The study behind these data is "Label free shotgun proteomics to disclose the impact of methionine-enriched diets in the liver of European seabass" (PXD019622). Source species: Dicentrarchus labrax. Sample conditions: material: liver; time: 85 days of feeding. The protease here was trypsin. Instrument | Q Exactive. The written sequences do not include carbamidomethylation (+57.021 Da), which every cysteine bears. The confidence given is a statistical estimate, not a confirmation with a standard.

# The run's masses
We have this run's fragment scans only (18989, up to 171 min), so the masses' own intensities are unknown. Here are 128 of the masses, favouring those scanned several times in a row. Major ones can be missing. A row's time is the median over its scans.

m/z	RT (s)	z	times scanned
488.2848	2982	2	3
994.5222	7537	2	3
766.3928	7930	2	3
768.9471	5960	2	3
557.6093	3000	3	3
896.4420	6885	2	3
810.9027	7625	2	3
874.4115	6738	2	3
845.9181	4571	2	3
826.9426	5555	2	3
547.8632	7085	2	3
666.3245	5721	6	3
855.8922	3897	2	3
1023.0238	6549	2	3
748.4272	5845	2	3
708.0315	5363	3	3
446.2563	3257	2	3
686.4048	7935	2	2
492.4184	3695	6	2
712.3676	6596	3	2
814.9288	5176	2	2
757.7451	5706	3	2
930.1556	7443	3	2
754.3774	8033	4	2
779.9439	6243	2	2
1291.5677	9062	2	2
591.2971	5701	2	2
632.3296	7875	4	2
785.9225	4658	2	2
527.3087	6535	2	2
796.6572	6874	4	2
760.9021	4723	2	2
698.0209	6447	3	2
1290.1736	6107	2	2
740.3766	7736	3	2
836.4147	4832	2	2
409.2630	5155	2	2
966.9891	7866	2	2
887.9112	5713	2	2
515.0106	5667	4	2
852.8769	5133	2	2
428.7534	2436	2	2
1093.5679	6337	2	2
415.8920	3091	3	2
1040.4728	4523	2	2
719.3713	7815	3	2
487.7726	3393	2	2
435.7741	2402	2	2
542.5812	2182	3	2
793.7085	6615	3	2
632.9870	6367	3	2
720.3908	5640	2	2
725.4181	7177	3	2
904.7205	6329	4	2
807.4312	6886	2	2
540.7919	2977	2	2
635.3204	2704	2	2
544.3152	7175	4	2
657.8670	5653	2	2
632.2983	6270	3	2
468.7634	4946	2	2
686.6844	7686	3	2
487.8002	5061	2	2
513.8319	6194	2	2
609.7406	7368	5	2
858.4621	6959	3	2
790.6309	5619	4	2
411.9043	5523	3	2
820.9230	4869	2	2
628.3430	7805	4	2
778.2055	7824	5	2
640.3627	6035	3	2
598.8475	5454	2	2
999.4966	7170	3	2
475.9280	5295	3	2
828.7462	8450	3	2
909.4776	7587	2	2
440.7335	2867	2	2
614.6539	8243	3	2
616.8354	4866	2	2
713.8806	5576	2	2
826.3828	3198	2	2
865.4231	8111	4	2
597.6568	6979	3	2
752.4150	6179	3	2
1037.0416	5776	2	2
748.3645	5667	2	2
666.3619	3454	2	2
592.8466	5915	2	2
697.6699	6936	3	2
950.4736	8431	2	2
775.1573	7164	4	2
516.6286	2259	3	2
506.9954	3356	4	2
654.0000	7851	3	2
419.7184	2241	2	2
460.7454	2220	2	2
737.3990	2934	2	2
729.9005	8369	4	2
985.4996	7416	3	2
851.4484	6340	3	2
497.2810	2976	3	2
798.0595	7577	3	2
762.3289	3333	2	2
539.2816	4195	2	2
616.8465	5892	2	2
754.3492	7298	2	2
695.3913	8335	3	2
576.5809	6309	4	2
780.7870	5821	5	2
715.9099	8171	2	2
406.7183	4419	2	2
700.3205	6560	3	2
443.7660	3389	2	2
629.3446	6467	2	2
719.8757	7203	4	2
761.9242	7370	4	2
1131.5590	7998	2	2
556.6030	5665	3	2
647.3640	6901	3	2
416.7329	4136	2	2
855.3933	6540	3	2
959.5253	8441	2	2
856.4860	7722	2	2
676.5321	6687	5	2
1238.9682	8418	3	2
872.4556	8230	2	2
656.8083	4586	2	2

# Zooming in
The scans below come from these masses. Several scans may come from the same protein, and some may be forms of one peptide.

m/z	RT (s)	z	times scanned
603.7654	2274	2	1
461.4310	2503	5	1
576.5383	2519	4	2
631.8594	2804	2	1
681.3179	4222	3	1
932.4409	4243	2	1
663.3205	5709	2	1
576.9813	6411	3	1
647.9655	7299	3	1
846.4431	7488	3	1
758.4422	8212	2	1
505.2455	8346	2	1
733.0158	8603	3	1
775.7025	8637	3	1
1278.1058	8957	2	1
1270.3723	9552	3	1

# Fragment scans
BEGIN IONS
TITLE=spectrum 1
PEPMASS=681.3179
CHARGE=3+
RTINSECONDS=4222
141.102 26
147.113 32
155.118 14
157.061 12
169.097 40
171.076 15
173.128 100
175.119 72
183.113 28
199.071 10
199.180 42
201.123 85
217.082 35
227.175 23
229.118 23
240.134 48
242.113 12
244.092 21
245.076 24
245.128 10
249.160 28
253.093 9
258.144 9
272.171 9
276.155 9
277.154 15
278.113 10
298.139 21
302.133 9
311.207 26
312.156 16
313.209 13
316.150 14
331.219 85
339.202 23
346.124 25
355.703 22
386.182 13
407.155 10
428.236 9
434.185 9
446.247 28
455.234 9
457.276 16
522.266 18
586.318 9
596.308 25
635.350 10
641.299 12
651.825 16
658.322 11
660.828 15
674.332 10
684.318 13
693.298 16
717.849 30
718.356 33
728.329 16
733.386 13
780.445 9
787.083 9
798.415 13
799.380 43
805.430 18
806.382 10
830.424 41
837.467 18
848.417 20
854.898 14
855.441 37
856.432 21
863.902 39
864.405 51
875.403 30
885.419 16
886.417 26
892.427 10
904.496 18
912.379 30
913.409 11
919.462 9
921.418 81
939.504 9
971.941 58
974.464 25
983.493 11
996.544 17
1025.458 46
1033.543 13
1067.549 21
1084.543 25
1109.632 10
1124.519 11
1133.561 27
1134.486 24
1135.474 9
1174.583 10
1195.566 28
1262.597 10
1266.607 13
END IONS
Peak assignments: 173.128 a2; 201.123 b2; 331.219 y2; 921.418 y15++; 175.119 y1; 971.941 y16++; 864.405 y14++ iso1; 799.380 y13++; 863.902 y14++; 718.356 y12++ iso1; 717.849 y12++; 875.403 y7-NH3; 183.113 b2-H2O; 446.247 y3; 596.308 y10++; 346.124 internal TDE; 974.464 y8-NH3; 298.139 b3-H2O; 728.329 y6-NH3; 651.825 y11-H2O++; 660.828 y11++; 854.898 y14-H2O++; 316.150 b3; 313.209 y2-H2O; 641.299 y5-NH3; 658.322 y5; 892.427 y7; 407.155 internal EYN; 1174.583 y10-NH3; 428.236 y3-H2O
Sequence: VTDEYNESLVFSPDDRR, high, 99%
Protein: NAD kinase 2, mitochondrial (nadk2, A0A8P4GBN0)

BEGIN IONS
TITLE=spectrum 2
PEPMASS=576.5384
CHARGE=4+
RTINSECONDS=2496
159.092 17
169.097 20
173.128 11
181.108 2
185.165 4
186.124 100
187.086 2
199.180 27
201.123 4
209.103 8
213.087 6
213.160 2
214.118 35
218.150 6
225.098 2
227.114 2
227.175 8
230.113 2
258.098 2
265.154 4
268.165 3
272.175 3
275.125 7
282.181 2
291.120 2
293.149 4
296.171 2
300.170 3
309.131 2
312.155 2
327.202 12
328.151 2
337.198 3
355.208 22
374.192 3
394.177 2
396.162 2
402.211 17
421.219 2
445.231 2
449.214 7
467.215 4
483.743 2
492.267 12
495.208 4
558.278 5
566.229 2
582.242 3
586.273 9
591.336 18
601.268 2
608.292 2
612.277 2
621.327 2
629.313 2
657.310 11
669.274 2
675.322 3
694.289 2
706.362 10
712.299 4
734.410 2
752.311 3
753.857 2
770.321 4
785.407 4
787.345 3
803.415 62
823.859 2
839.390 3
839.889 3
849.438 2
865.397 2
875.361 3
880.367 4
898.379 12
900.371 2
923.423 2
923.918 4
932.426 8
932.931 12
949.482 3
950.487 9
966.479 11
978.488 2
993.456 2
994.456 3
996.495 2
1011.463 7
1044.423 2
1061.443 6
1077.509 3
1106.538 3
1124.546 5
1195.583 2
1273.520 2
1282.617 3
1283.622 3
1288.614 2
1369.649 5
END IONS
Peak assignments: 186.124 a2; 803.415 y7; 214.118 b2; 199.180 internal II-CO; 355.208 y3; 591.336 y5; 159.092 imm(W); 402.211 y7++; 492.267 y4; 932.931 y16++ iso1; 327.202 b3; 966.479 y8; 657.310 internal PDVHHA; 706.362 y6; 586.273 internal PDVHH; 209.103 internal HA; 227.175 internal II; 932.426 y16++; 275.125 internal HH; 449.214 internal PDVH; 213.087 internal PD; 218.150 y2; 1369.649 y12; 923.918 y16-NH3++; 785.407 y7-H2O; 201.123 y2-NH3; 185.165 internal VI-CO; 495.208 internal WGNH; 839.889 y15++ iso1; 272.175 internal IW-CO; 1283.622 y11 iso1; 1282.617 y11; 1077.509 y9-NH3; 337.198 y3-H2O; 374.192 internal VHH; 839.390 y15++; 300.170 internal IW; 1195.583 y10; 483.743 y8++; 309.131 internal GNH; 230.113 internal TQ; 445.231 internal VHHA; 312.155 internal PDV; 296.171 y5++; 213.160 internal VI; 181.108 internal HA-CO; 923.423 y16-H2O++; 225.098 internal HS; 753.857 y13++; 396.162 internal GNHS
Sequence: NVIIWGNHSSTQYPDVHHAK, high, 99%
Protein: Malate dehydrogenase (LOC127355049, A0A8C4E2L8)

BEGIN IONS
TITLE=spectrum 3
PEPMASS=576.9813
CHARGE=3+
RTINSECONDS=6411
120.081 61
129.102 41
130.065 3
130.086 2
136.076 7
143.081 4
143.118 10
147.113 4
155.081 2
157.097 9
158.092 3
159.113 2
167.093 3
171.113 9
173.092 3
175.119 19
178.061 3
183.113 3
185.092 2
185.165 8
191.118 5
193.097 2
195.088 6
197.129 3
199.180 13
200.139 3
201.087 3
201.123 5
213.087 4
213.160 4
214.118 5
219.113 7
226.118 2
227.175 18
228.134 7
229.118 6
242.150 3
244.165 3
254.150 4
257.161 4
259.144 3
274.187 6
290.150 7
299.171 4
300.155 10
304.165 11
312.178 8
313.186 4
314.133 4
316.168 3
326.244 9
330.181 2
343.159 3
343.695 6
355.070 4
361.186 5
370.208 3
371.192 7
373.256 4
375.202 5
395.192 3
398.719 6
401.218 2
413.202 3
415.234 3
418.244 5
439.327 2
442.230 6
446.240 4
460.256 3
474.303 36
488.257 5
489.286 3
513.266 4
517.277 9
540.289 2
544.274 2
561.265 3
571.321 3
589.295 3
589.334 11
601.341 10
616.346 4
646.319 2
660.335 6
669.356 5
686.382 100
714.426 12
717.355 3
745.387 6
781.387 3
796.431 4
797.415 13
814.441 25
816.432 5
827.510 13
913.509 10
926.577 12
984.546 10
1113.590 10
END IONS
Peak assignments: no ion series assigned
Sequence: none found
Part of the spectrum fits: LLVILLQANR (2+, m/z 576.88): 175.119 y1; 227.175 b2; 326.244 b3; 439.327 b4; 488.257 y4; 601.341 y5; 714.426 y6; 827.510 y7; 926.577 y8

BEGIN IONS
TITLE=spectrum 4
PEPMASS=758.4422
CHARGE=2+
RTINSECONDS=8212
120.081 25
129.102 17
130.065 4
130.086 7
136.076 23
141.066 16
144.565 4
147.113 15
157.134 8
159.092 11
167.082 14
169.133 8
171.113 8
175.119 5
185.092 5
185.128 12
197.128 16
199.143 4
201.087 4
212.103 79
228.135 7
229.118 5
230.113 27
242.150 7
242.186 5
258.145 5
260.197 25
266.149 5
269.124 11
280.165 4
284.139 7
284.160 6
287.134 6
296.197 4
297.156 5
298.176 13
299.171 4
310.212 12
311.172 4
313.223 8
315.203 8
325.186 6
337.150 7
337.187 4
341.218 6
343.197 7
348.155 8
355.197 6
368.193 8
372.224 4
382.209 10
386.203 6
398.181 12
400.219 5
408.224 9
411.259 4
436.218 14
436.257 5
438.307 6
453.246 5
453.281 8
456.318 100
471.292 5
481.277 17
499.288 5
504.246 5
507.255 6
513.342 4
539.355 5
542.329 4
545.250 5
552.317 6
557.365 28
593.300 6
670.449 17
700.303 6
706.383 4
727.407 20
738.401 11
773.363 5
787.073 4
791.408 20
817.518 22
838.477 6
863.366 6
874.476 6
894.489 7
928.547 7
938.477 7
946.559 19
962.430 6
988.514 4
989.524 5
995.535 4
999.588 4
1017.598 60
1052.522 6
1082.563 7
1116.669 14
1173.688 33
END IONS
Peak assignments: 456.318 y4; 212.103 b3-H2O; 1017.598 y9; 1173.688 y11; 557.365 y5; 230.113 b3; 260.197 y2; 120.081 imm(F); 817.518 y7; 946.559 y8; 481.277 b6-H2O; 670.449 y6; 129.102 y1-H2O; 197.128 internal PV; 141.066 b2-H2O; 147.113 y1; 1116.669 y10; 298.176 internal TPV; 310.212 internal PVL; 185.128 internal AL; 382.209 b5-H2O; 315.203 a4; 157.134 internal AL-CO; 348.155 internal AEF; 171.113 internal LG; 169.133 internal PV-CO; 242.150 internal ALG; 343.197 b4; 928.547 y8-H2O; 228.135 internal GVA; 130.086 y1-NH3; 438.307 y4-H2O; 325.186 b4-H2O; 341.218 internal ALGV; 552.317 b7-H2O; 471.292 a6; 242.186 y2-H2O; 539.355 y5-H2O; 499.288 b6; 400.219 b5; 411.259 internal LTPV; 201.087 internal AE; 280.165 internal TPV-H2O; 999.588 y9-H2O; 372.224 a5
Sequence: GTALGVAEFLTPVLK, high, 99%
Protein: Ubiquitin-like-conjugating enzyme ATG3 (atg3, A0A8P4K1V3)
Further peaks fit a co-eluting peptide: WGEAGAQYVVESTGVFTTIEK (3+, m/z 758.04): 700.303 b7; 738.401 y6; 863.366 b8; 894.489 y8; 962.430 b9; 995.535 y9

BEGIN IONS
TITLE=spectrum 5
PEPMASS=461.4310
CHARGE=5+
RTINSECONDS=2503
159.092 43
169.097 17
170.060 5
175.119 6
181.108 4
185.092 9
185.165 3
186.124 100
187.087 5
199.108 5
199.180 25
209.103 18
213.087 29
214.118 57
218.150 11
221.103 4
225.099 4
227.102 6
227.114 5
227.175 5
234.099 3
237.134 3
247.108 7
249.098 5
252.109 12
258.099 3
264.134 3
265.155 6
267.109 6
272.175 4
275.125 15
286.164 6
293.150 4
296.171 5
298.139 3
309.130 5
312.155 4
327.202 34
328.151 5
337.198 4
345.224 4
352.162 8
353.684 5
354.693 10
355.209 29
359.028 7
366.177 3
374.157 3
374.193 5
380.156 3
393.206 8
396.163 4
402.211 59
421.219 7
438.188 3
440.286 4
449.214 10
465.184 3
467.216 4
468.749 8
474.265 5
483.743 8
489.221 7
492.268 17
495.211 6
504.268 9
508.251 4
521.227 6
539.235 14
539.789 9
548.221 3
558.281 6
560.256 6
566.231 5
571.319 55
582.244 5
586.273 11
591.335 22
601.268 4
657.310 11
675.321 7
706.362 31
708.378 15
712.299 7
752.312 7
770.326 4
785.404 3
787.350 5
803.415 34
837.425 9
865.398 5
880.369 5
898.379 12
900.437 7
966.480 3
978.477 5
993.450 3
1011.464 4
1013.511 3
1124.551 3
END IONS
The same neutral mass as scan 2, in a different charge state and at about the same time. Shared peaks include scan 2's y4, y5, y5++, y6, y7, y7++, y8 and y8++.
Peak assignments: 186.124 a2; 402.211 y7++; 214.118 b2; 159.092 imm(W); 803.415 y7; 327.202 b3; 706.362 y6; 213.087 internal PD; 355.209 y3; 199.180 internal II-CO; 591.335 y5; 209.103 internal HA; 492.268 y4; 275.125 internal HH; 252.109 internal NH; 586.273 internal PDVHH; 218.150 y2; 657.310 internal PDVHHA; 449.214 internal PDVH; 185.092 internal PD-CO; 352.162 internal DVH; 393.206 y7-H2O++; 483.743 y8++; 489.221 internal DVHH; 495.211 internal WGNH; 296.171 y5++; 227.175 internal II; 374.193 internal VHH; 353.684 y6++; 309.130 internal GNH; 440.286 b4; 181.108 internal HA-CO; 337.198 y3-H2O; 312.155 internal PDV; 225.099 internal HS; 396.163 internal GNHS; 785.404 y7-H2O; 966.480 y8; 237.134 internal VH
Sequence: NVIIWGNHSSTQYPDVHHAK, high, 99%
Protein: Malate dehydrogenase (LOC127355049, A0A8C4E2L8)

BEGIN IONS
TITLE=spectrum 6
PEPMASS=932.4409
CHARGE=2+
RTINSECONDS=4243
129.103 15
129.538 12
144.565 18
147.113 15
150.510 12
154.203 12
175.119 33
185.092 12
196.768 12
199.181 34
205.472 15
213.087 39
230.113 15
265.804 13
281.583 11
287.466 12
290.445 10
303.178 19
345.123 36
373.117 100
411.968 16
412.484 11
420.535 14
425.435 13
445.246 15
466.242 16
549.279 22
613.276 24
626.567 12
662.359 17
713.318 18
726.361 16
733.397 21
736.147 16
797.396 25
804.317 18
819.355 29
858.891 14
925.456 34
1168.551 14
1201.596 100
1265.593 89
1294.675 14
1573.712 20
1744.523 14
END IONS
Peak assignments: 1201.596 y10-CH4SO; 373.117 internal PDC; 1265.593 y10; 199.181 a2; 925.456 y7; 175.119 y1; 819.355 y13++; 797.396 y6; 613.276 y4; 549.279 y4-CH4SO; 733.397 y6-CH4SO; 1573.712 y13-CH4SO; 303.178 y2; 713.318 y11++; 662.359 y5-CH4SO; 466.242 y3; 726.361 y5; 1168.551 y9
Sequence: LIPDCPNEQALM[Oxidation]YQR, high, 99%
Protein: Glutathione S-transferase rho (A0A8P4G7K0)

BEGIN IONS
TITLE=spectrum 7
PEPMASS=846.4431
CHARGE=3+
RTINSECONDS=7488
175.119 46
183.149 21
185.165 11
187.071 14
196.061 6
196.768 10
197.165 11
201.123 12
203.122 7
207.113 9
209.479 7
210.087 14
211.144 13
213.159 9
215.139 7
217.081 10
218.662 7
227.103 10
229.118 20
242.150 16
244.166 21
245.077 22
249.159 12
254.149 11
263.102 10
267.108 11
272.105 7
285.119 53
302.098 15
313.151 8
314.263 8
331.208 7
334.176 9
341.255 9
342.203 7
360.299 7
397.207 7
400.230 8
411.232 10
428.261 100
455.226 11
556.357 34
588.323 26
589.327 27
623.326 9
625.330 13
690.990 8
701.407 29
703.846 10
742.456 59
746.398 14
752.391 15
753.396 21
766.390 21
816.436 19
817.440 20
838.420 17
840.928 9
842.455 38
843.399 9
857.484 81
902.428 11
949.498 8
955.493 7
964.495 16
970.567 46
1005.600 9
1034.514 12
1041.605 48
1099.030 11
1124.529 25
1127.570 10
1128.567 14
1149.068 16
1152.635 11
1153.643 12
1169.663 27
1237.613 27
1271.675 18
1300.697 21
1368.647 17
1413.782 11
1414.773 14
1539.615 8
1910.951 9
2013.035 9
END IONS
Peak assignments: 428.261 y4; 857.484 y8; 742.456 y7; 1041.605 y10; 970.567 y9; 175.119 y1; 556.357 y5; 1169.663 y11; 1237.613 b10; 1124.529 b9; 1300.697 y12; 817.440 b7-H2O; 229.118 internal VE; 1368.647 b11; 964.495 b8; 1153.643 y11-NH3 iso1; 1034.514 y18++; 201.123 internal VE-CO; 1413.782 y13; 1099.030 y19++; 185.165 internal LV-CO; 1152.635 y11-NH3; 254.149 internal PGV; 411.232 y4-NH3; 213.159 internal LV; 341.255 b3; 342.203 internal LVE; 331.208 y3
Sequence: KLVETTYECLMQAIDSVKPGVR, high, 99%
Protein: Methionine aminopeptidase (metap1, A0A8P4KGT7)

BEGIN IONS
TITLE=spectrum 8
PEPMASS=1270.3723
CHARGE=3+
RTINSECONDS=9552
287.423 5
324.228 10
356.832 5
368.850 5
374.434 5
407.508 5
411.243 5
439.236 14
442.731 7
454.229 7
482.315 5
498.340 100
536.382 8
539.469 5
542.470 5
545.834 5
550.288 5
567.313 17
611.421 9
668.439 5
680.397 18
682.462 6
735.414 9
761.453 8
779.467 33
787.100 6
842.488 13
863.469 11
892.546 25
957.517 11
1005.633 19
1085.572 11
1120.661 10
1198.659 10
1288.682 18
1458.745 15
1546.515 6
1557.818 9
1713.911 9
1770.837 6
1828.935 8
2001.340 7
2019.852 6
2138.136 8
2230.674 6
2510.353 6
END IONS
Peak assignments: 498.340 y4; 779.467 b7; 892.546 b8; 1005.633 b9; 680.397 b6; 1288.682 y23++; 567.313 b5; 1458.745 y12; 439.236 internal IPPM; 842.488 y7; 1085.572 y9; 957.517 y8; 1120.661 b10; 324.228 internal PII; 1198.659 y10; 1557.818 y13; 1713.911 y15; 611.421 y5; 1828.935 y16; 2138.136 y19; 761.453 b7-H2O; 536.382 internal PIILV; 454.229 b4; 682.462 y6; 550.288 b5-NH3
Sequence: DQPIILVLLDIPPMLPVLDGVVMELQDCALPLLR, high, 99%
Protein: Malate dehydrogenase (LOC127355049, A0A8C4E2L8)

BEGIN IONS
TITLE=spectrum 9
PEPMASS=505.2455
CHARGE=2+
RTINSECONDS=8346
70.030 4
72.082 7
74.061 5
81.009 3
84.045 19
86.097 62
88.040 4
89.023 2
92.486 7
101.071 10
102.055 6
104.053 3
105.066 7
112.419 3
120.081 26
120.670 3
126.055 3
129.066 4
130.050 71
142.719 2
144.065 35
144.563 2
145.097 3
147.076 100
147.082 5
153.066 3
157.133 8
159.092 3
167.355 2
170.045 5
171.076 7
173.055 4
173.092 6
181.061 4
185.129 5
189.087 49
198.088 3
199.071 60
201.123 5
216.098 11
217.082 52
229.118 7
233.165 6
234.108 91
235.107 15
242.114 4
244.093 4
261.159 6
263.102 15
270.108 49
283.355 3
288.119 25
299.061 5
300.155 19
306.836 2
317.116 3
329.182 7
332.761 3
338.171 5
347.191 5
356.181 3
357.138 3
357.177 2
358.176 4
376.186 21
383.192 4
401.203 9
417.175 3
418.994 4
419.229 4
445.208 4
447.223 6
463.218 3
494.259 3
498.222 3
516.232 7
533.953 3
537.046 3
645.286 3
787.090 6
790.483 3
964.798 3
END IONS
Peak assignments: 147.076 y1; 234.108 y2; 130.050 y1-NH3; 86.097 imm(L/I); 199.071 b2-H2O; 217.082 b2; 189.087 a2; 270.108 b3-H2O; 120.081 imm(F); 288.119 b3; 376.186 internal LDF; 84.045 imm(Q-NH3); 300.155 internal ALD; 235.107 internal DF-CO; 263.102 internal DF; 216.098 y2-H2O; 101.071 imm(Q); 401.203 b4; 157.133 internal AL-CO; 516.232 b5; 229.118 internal LD; 329.182 y3-H2O; 261.159 internal FL; 447.223 internal ALDF; 233.165 internal FL-CO; 173.092 internal TA; 74.061 imm(T); 347.191 y3; 185.129 internal AL; 201.123 internal LS; 129.066 y1-H2O; 88.040 a1; 383.192 b4-H2O; 498.222 b5-H2O; 145.097 internal TA-CO; 645.286 b6-H2O; 463.218 internal DFLS; 494.259 y4
Sequence: DTALDFLSQ, high, 99%
Protein: Malate dehydrogenase (LOC127355049, A0A8C4E2L8)

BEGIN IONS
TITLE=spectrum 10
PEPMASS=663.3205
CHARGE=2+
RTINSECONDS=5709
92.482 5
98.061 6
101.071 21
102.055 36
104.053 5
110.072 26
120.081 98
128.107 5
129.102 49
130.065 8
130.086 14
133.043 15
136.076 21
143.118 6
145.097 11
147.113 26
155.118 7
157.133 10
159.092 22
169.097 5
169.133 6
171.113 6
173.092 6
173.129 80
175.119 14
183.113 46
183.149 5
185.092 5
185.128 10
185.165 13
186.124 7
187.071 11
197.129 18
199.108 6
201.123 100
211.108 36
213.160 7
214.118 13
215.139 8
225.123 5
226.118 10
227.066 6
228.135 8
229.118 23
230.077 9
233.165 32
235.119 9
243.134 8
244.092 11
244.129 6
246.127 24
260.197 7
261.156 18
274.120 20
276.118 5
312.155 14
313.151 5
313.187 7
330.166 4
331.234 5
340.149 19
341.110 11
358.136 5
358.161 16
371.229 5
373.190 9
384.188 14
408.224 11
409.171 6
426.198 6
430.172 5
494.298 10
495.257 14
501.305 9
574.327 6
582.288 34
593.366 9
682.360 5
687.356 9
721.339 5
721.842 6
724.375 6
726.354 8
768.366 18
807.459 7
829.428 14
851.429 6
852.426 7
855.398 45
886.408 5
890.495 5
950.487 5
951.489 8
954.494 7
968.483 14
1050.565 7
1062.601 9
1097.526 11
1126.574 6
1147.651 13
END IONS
Peak assignments: 201.123 a2; 120.081 imm(F); 129.102 y1-H2O; 855.398 y7; 102.055 a1; 211.108 b2-H2O; 582.288 y5; 147.113 y1; 229.118 b2; 159.092 imm(W); 274.120 internal SW; 340.149 b3-H2O; 768.366 y6; 261.156 y2; 358.161 b3; 130.086 y1-NH3; 495.257 y4; 968.483 y8; 1097.526 y9; 408.224 y3; 243.134 internal EL; 215.139 internal EL-CO; 244.129 y2-NH3; 225.123 internal EL-H2O; 330.166 a3
Sequence: EVELSWSSFNK, high, 99%
Protein: Macrophage-capping protein (capgb, A0A8C4EH57)

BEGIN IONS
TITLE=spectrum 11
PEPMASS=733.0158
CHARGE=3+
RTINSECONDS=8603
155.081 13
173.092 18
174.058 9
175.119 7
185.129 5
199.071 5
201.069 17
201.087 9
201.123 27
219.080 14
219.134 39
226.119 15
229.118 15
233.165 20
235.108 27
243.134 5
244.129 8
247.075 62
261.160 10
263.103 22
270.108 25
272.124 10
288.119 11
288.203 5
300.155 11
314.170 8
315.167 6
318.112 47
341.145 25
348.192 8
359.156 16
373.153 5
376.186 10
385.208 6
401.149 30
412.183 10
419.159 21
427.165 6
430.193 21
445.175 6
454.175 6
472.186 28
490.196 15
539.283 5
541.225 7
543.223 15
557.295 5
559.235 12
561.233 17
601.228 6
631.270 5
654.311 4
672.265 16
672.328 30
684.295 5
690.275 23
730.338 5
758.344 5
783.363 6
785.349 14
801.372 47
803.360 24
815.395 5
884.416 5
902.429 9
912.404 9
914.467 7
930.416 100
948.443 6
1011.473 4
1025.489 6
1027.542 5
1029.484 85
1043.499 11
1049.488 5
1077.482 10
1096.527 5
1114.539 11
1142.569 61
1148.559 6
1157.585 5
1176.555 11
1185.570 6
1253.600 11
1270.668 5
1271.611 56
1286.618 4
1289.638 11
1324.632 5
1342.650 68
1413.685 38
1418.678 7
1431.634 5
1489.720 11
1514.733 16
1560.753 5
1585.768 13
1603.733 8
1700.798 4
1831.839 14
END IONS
Peak assignments: 247.075 b2; 318.112 b3; 219.134 y2; 401.149 b4-H2O; 472.186 b5-H2O; 201.123 y2-H2O; 270.108 internal DAT-H2O; 803.360 b8; 690.275 b7; 419.159 b4; 561.233 b6; 672.265 b7-H2O; 359.156 internal DATA; 490.196 b5; 543.223 b6-H2O; 226.119 internal ATA-H2O; 1831.839 b17; 785.349 b8-H2O; 219.080 a2; 300.155 internal ALD; 288.119 internal DAT; 272.124 internal AAE; 376.186 internal LDF; 902.429 b9; 244.129 internal ATA; 314.170 internal AEL; 348.192 y3-H2O; 1603.733 b15; 385.208 internal AAEL; 315.167 internal ATAA; 1148.559 y10-H2O; 884.416 b9-H2O; 1431.634 b13
Sequence: MDATAAELVEERDTALDFLS, high, 99%
Protein: Malate dehydrogenase (LOC127355049, A0A8C4E2L8)

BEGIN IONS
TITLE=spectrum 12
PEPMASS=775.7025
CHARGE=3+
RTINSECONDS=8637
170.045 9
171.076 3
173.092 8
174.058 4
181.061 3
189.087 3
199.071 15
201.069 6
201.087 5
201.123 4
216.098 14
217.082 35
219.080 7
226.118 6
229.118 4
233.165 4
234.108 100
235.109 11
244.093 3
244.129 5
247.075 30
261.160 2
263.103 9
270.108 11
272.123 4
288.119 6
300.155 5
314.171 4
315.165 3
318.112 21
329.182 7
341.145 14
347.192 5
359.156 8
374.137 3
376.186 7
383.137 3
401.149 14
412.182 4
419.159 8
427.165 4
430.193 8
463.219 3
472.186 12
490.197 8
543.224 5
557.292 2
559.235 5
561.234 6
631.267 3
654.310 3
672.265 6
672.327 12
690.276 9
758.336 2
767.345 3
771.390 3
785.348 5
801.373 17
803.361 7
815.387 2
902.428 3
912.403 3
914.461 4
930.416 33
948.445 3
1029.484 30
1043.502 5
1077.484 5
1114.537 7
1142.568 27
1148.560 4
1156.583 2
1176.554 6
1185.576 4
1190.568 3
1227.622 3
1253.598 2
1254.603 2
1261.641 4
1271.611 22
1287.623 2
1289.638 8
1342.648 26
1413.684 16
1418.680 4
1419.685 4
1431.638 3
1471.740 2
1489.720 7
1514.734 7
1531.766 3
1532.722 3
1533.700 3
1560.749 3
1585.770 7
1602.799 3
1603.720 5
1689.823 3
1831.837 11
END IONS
Against scan 11, the neutral mass is about 128.06 Da heavier. Recurring here: that scan's b5, b6, b7, b8, b9, b13, b15 and b17. Moved by the same mass: scan 11's y2 to 347.192 (y3 here).
Peak assignments: 234.108 y2; 217.082 y2-NH3; 247.075 b2; 318.112 b3; 401.149 b4-H2O; 216.098 y2-H2O; 472.186 b5-H2O; 1831.837 b17; 270.108 internal DAT-H2O; 690.276 b7; 419.159 b4; 490.197 b5; 359.156 internal DATA; 803.361 b8; 219.080 a2; 376.186 internal LDF; 329.182 y3-H2O; 226.118 internal ATA-H2O; 288.119 internal DAT; 672.265 b7-H2O; 561.234 b6; 347.192 y3; 543.224 b6-H2O; 1603.720 b15; 785.348 b8-H2O; 300.155 internal ALD; 244.129 internal ATA; 1148.560 y10-NH3; 272.123 internal AAE; 314.171 internal AEL; 902.428 b9; 463.219 internal DFLS; 315.165 internal ATAA; 1431.638 b13; 758.336 b14-NH3++
Sequence: MDATAAELVEERDTALDFLSQ, high, 99%
Protein: Malate dehydrogenase (LOC127355049, A0A8C4E2L8)

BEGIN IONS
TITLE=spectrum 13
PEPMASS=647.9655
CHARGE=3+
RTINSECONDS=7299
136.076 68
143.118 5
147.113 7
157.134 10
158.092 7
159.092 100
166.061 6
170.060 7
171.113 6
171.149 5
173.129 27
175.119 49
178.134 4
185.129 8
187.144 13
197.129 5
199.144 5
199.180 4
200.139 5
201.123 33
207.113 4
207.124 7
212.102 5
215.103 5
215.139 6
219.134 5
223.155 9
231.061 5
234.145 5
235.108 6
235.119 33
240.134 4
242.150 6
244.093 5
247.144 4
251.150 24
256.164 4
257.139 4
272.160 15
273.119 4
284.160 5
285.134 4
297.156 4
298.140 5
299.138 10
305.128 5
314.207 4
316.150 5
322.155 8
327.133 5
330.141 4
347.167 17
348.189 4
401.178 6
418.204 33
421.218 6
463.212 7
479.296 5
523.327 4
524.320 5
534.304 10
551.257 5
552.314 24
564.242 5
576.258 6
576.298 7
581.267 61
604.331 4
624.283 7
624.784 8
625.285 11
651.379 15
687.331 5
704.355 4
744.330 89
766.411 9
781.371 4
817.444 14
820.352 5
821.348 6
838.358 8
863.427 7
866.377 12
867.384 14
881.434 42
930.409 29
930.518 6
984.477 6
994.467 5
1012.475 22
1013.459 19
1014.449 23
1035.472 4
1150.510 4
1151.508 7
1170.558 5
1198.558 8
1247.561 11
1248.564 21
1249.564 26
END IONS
Peak assignments: 159.092 imm(W); 744.330 y6; 136.076 imm(Y); 581.267 y5; 175.119 y1; 881.434 b8; 418.204 y4; 201.123 internal LS; 930.409 y7; 173.129 internal LS-CO; 251.150 b2; 552.314 b5; 1012.475 b9; 347.167 y3; 651.379 b6; 187.144 internal TL-CO; 534.304 b5-H2O; 299.138 internal YY-CO; 223.155 a2; 766.411 b7; 1198.558 b10; 158.092 y1-NH3; 863.427 b8-H2O; 401.178 y4-NH3; 984.477 a9; 421.218 b4-H2O; 215.139 internal TL; 235.108 internal YA; 524.320 a5; 564.242 y5-NH3; 244.093 internal AGD; 327.133 internal YY; 994.467 b9-H2O; 231.061 internal DD; 1170.558 a10; 215.103 internal VD; 197.129 internal TL-H2O; 330.141 y3-NH3; 207.113 internal YA-CO; 273.119 y2-NH3; 314.207 internal TLV
Sequence: HLSTLVDDMWYYAGDR, high, 99%
Protein: Ubiquinone biosynthesis protein (coq9, A0A8C4GNW8)

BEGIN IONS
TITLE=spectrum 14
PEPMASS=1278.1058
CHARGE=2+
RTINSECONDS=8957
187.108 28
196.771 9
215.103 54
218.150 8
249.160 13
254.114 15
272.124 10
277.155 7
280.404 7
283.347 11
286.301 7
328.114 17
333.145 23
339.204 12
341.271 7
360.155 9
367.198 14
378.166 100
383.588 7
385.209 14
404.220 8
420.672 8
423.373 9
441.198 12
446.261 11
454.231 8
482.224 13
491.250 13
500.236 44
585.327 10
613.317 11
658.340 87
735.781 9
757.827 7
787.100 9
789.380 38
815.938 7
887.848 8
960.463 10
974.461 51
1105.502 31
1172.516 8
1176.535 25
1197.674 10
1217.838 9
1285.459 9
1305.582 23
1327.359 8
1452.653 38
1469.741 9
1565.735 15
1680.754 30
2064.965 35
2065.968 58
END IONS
Peak assignments: 378.166 b3; 658.340 y6; 2065.968 y19 iso1; 215.103 b2; 974.461 y9; 500.236 internal PSSID; 789.380 y7; 1452.653 y13; 2064.965 y19; 1105.502 y10; 1680.754 y15; 187.108 a2; 1176.535 y11; 1305.582 y12; 328.114 internal PDD; 1565.735 y14; 254.114 internal PSS-H2O; 385.209 internal LPSS; 491.250 b4; 249.160 internal YL-CO; 441.198 internal PDDI; 613.317 internal PSSIDI; 446.261 y4; 272.124 internal PSS; 360.155 b3-H2O; 218.150 y2; 277.155 internal YL
Sequence: DVYLPSSIDIFEAMGQMPDDIAK, high, 99%
Protein: Retinol dehydrogenase (rdh8a, A0A8P4PWK9)

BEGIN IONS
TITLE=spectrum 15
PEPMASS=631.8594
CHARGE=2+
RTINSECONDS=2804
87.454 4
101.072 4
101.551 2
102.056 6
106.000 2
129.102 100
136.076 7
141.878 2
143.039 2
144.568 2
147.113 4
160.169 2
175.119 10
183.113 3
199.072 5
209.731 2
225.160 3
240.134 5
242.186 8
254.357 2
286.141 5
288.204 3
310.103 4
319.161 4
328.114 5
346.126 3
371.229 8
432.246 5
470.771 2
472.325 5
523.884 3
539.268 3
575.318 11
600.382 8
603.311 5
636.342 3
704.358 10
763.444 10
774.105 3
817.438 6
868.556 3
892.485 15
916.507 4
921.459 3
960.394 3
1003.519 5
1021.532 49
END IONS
Peak assignments: 1021.532 y8; 892.485 y7; 575.318 y9++; 175.119 y1; 763.444 y6; 242.186 b2; 600.382 y5; 371.229 b3; 136.076 imm(Y); 102.056 imm(E); 472.325 y4; 1003.519 y8-H2O; 101.072 imm(Q); 288.204 y2; 225.160 b2-NH3
Sequence: LKEEYQALIR, high, 99%
Protein: Ubiquitin-fold modifier-conjugating enzyme 1 (ufc1, A0A8P4K7S6)

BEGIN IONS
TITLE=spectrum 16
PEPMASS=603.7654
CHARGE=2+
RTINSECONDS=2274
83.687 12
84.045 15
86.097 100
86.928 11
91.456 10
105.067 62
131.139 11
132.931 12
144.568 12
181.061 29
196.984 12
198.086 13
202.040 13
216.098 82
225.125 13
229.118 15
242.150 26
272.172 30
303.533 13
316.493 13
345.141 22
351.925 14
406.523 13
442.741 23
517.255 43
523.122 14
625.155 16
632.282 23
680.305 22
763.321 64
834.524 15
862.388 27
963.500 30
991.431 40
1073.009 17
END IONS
Peak assignments: 216.098 b2; 763.321 y6; 517.255 y4; 991.431 y8; 272.172 y2; 862.388 y7; 632.282 y5; 345.141 b3; 84.045 imm(E-H2O); 198.086 b2-H2O
Sequence: SQEVMDMNPR, high, 99%
Protein: Glutathione S-transferase rho (A0A8P4G7K0)

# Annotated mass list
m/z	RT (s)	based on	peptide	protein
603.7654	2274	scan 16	SQEVMDMNPR	Glutathione S-transferase rho (A0A8P4G7K0)
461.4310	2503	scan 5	NVIIWGNHSSTQYPDVHHAK	Malate dehydrogenase (A0A8C4E2L8)
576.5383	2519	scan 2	NVIIWGNHSSTQYPDVHHAK	Malate dehydrogenase (A0A8C4E2L8)
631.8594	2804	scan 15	LKEEYQALIR	ufc1
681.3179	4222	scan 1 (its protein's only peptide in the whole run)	VTDEYNESLVFSPDDRR	nadk2 (rests on one peptide)
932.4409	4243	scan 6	LIPDCPNEQALM[Oxidation]YQR	Glutathione S-transferase rho (A0A8P4G7K0)
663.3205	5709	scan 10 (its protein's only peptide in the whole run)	EVELSWSSFNK	capgb (rests on one peptide)
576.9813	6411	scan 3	not assigned	-
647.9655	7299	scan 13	HLSTLVDDMWYYAGDR	coq9
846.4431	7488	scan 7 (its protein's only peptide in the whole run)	KLVETTYECLMQAIDSVKPGVR	metap1 (rests on one peptide)
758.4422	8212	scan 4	GTALGVAEFLTPVLK	atg3
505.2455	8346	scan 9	DTALDFLSQ	Malate dehydrogenase (A0A8C4E2L8)
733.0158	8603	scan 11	MDATAAELVEERDTALDFLS	Malate dehydrogenase (A0A8C4E2L8)
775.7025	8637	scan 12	MDATAAELVEERDTALDFLSQ	Malate dehydrogenase (A0A8C4E2L8)
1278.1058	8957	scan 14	DVYLPSSIDIFEAMGQMPDDIAK	rdh8a
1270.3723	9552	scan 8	DQPIILVLLDIPPMLPVLDGVVMELQDCALPLLR	Malate dehydrogenase (A0A8C4E2L8)

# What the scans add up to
- Scans 2, 5, 8, 9, 11 and 12: 5 peptides of Malate dehydrogenase (LOC127355049, A0A8C4E2L8). These scans cover residues 51-84, 198-217 and 331-351 of its 351 residues.
- Scans 6 and 16: 2 peptides of Glutathione S-transferase rho (A0A8P4G7K0). These scans cover residues 45-54 and 66-80 of its 203 residues.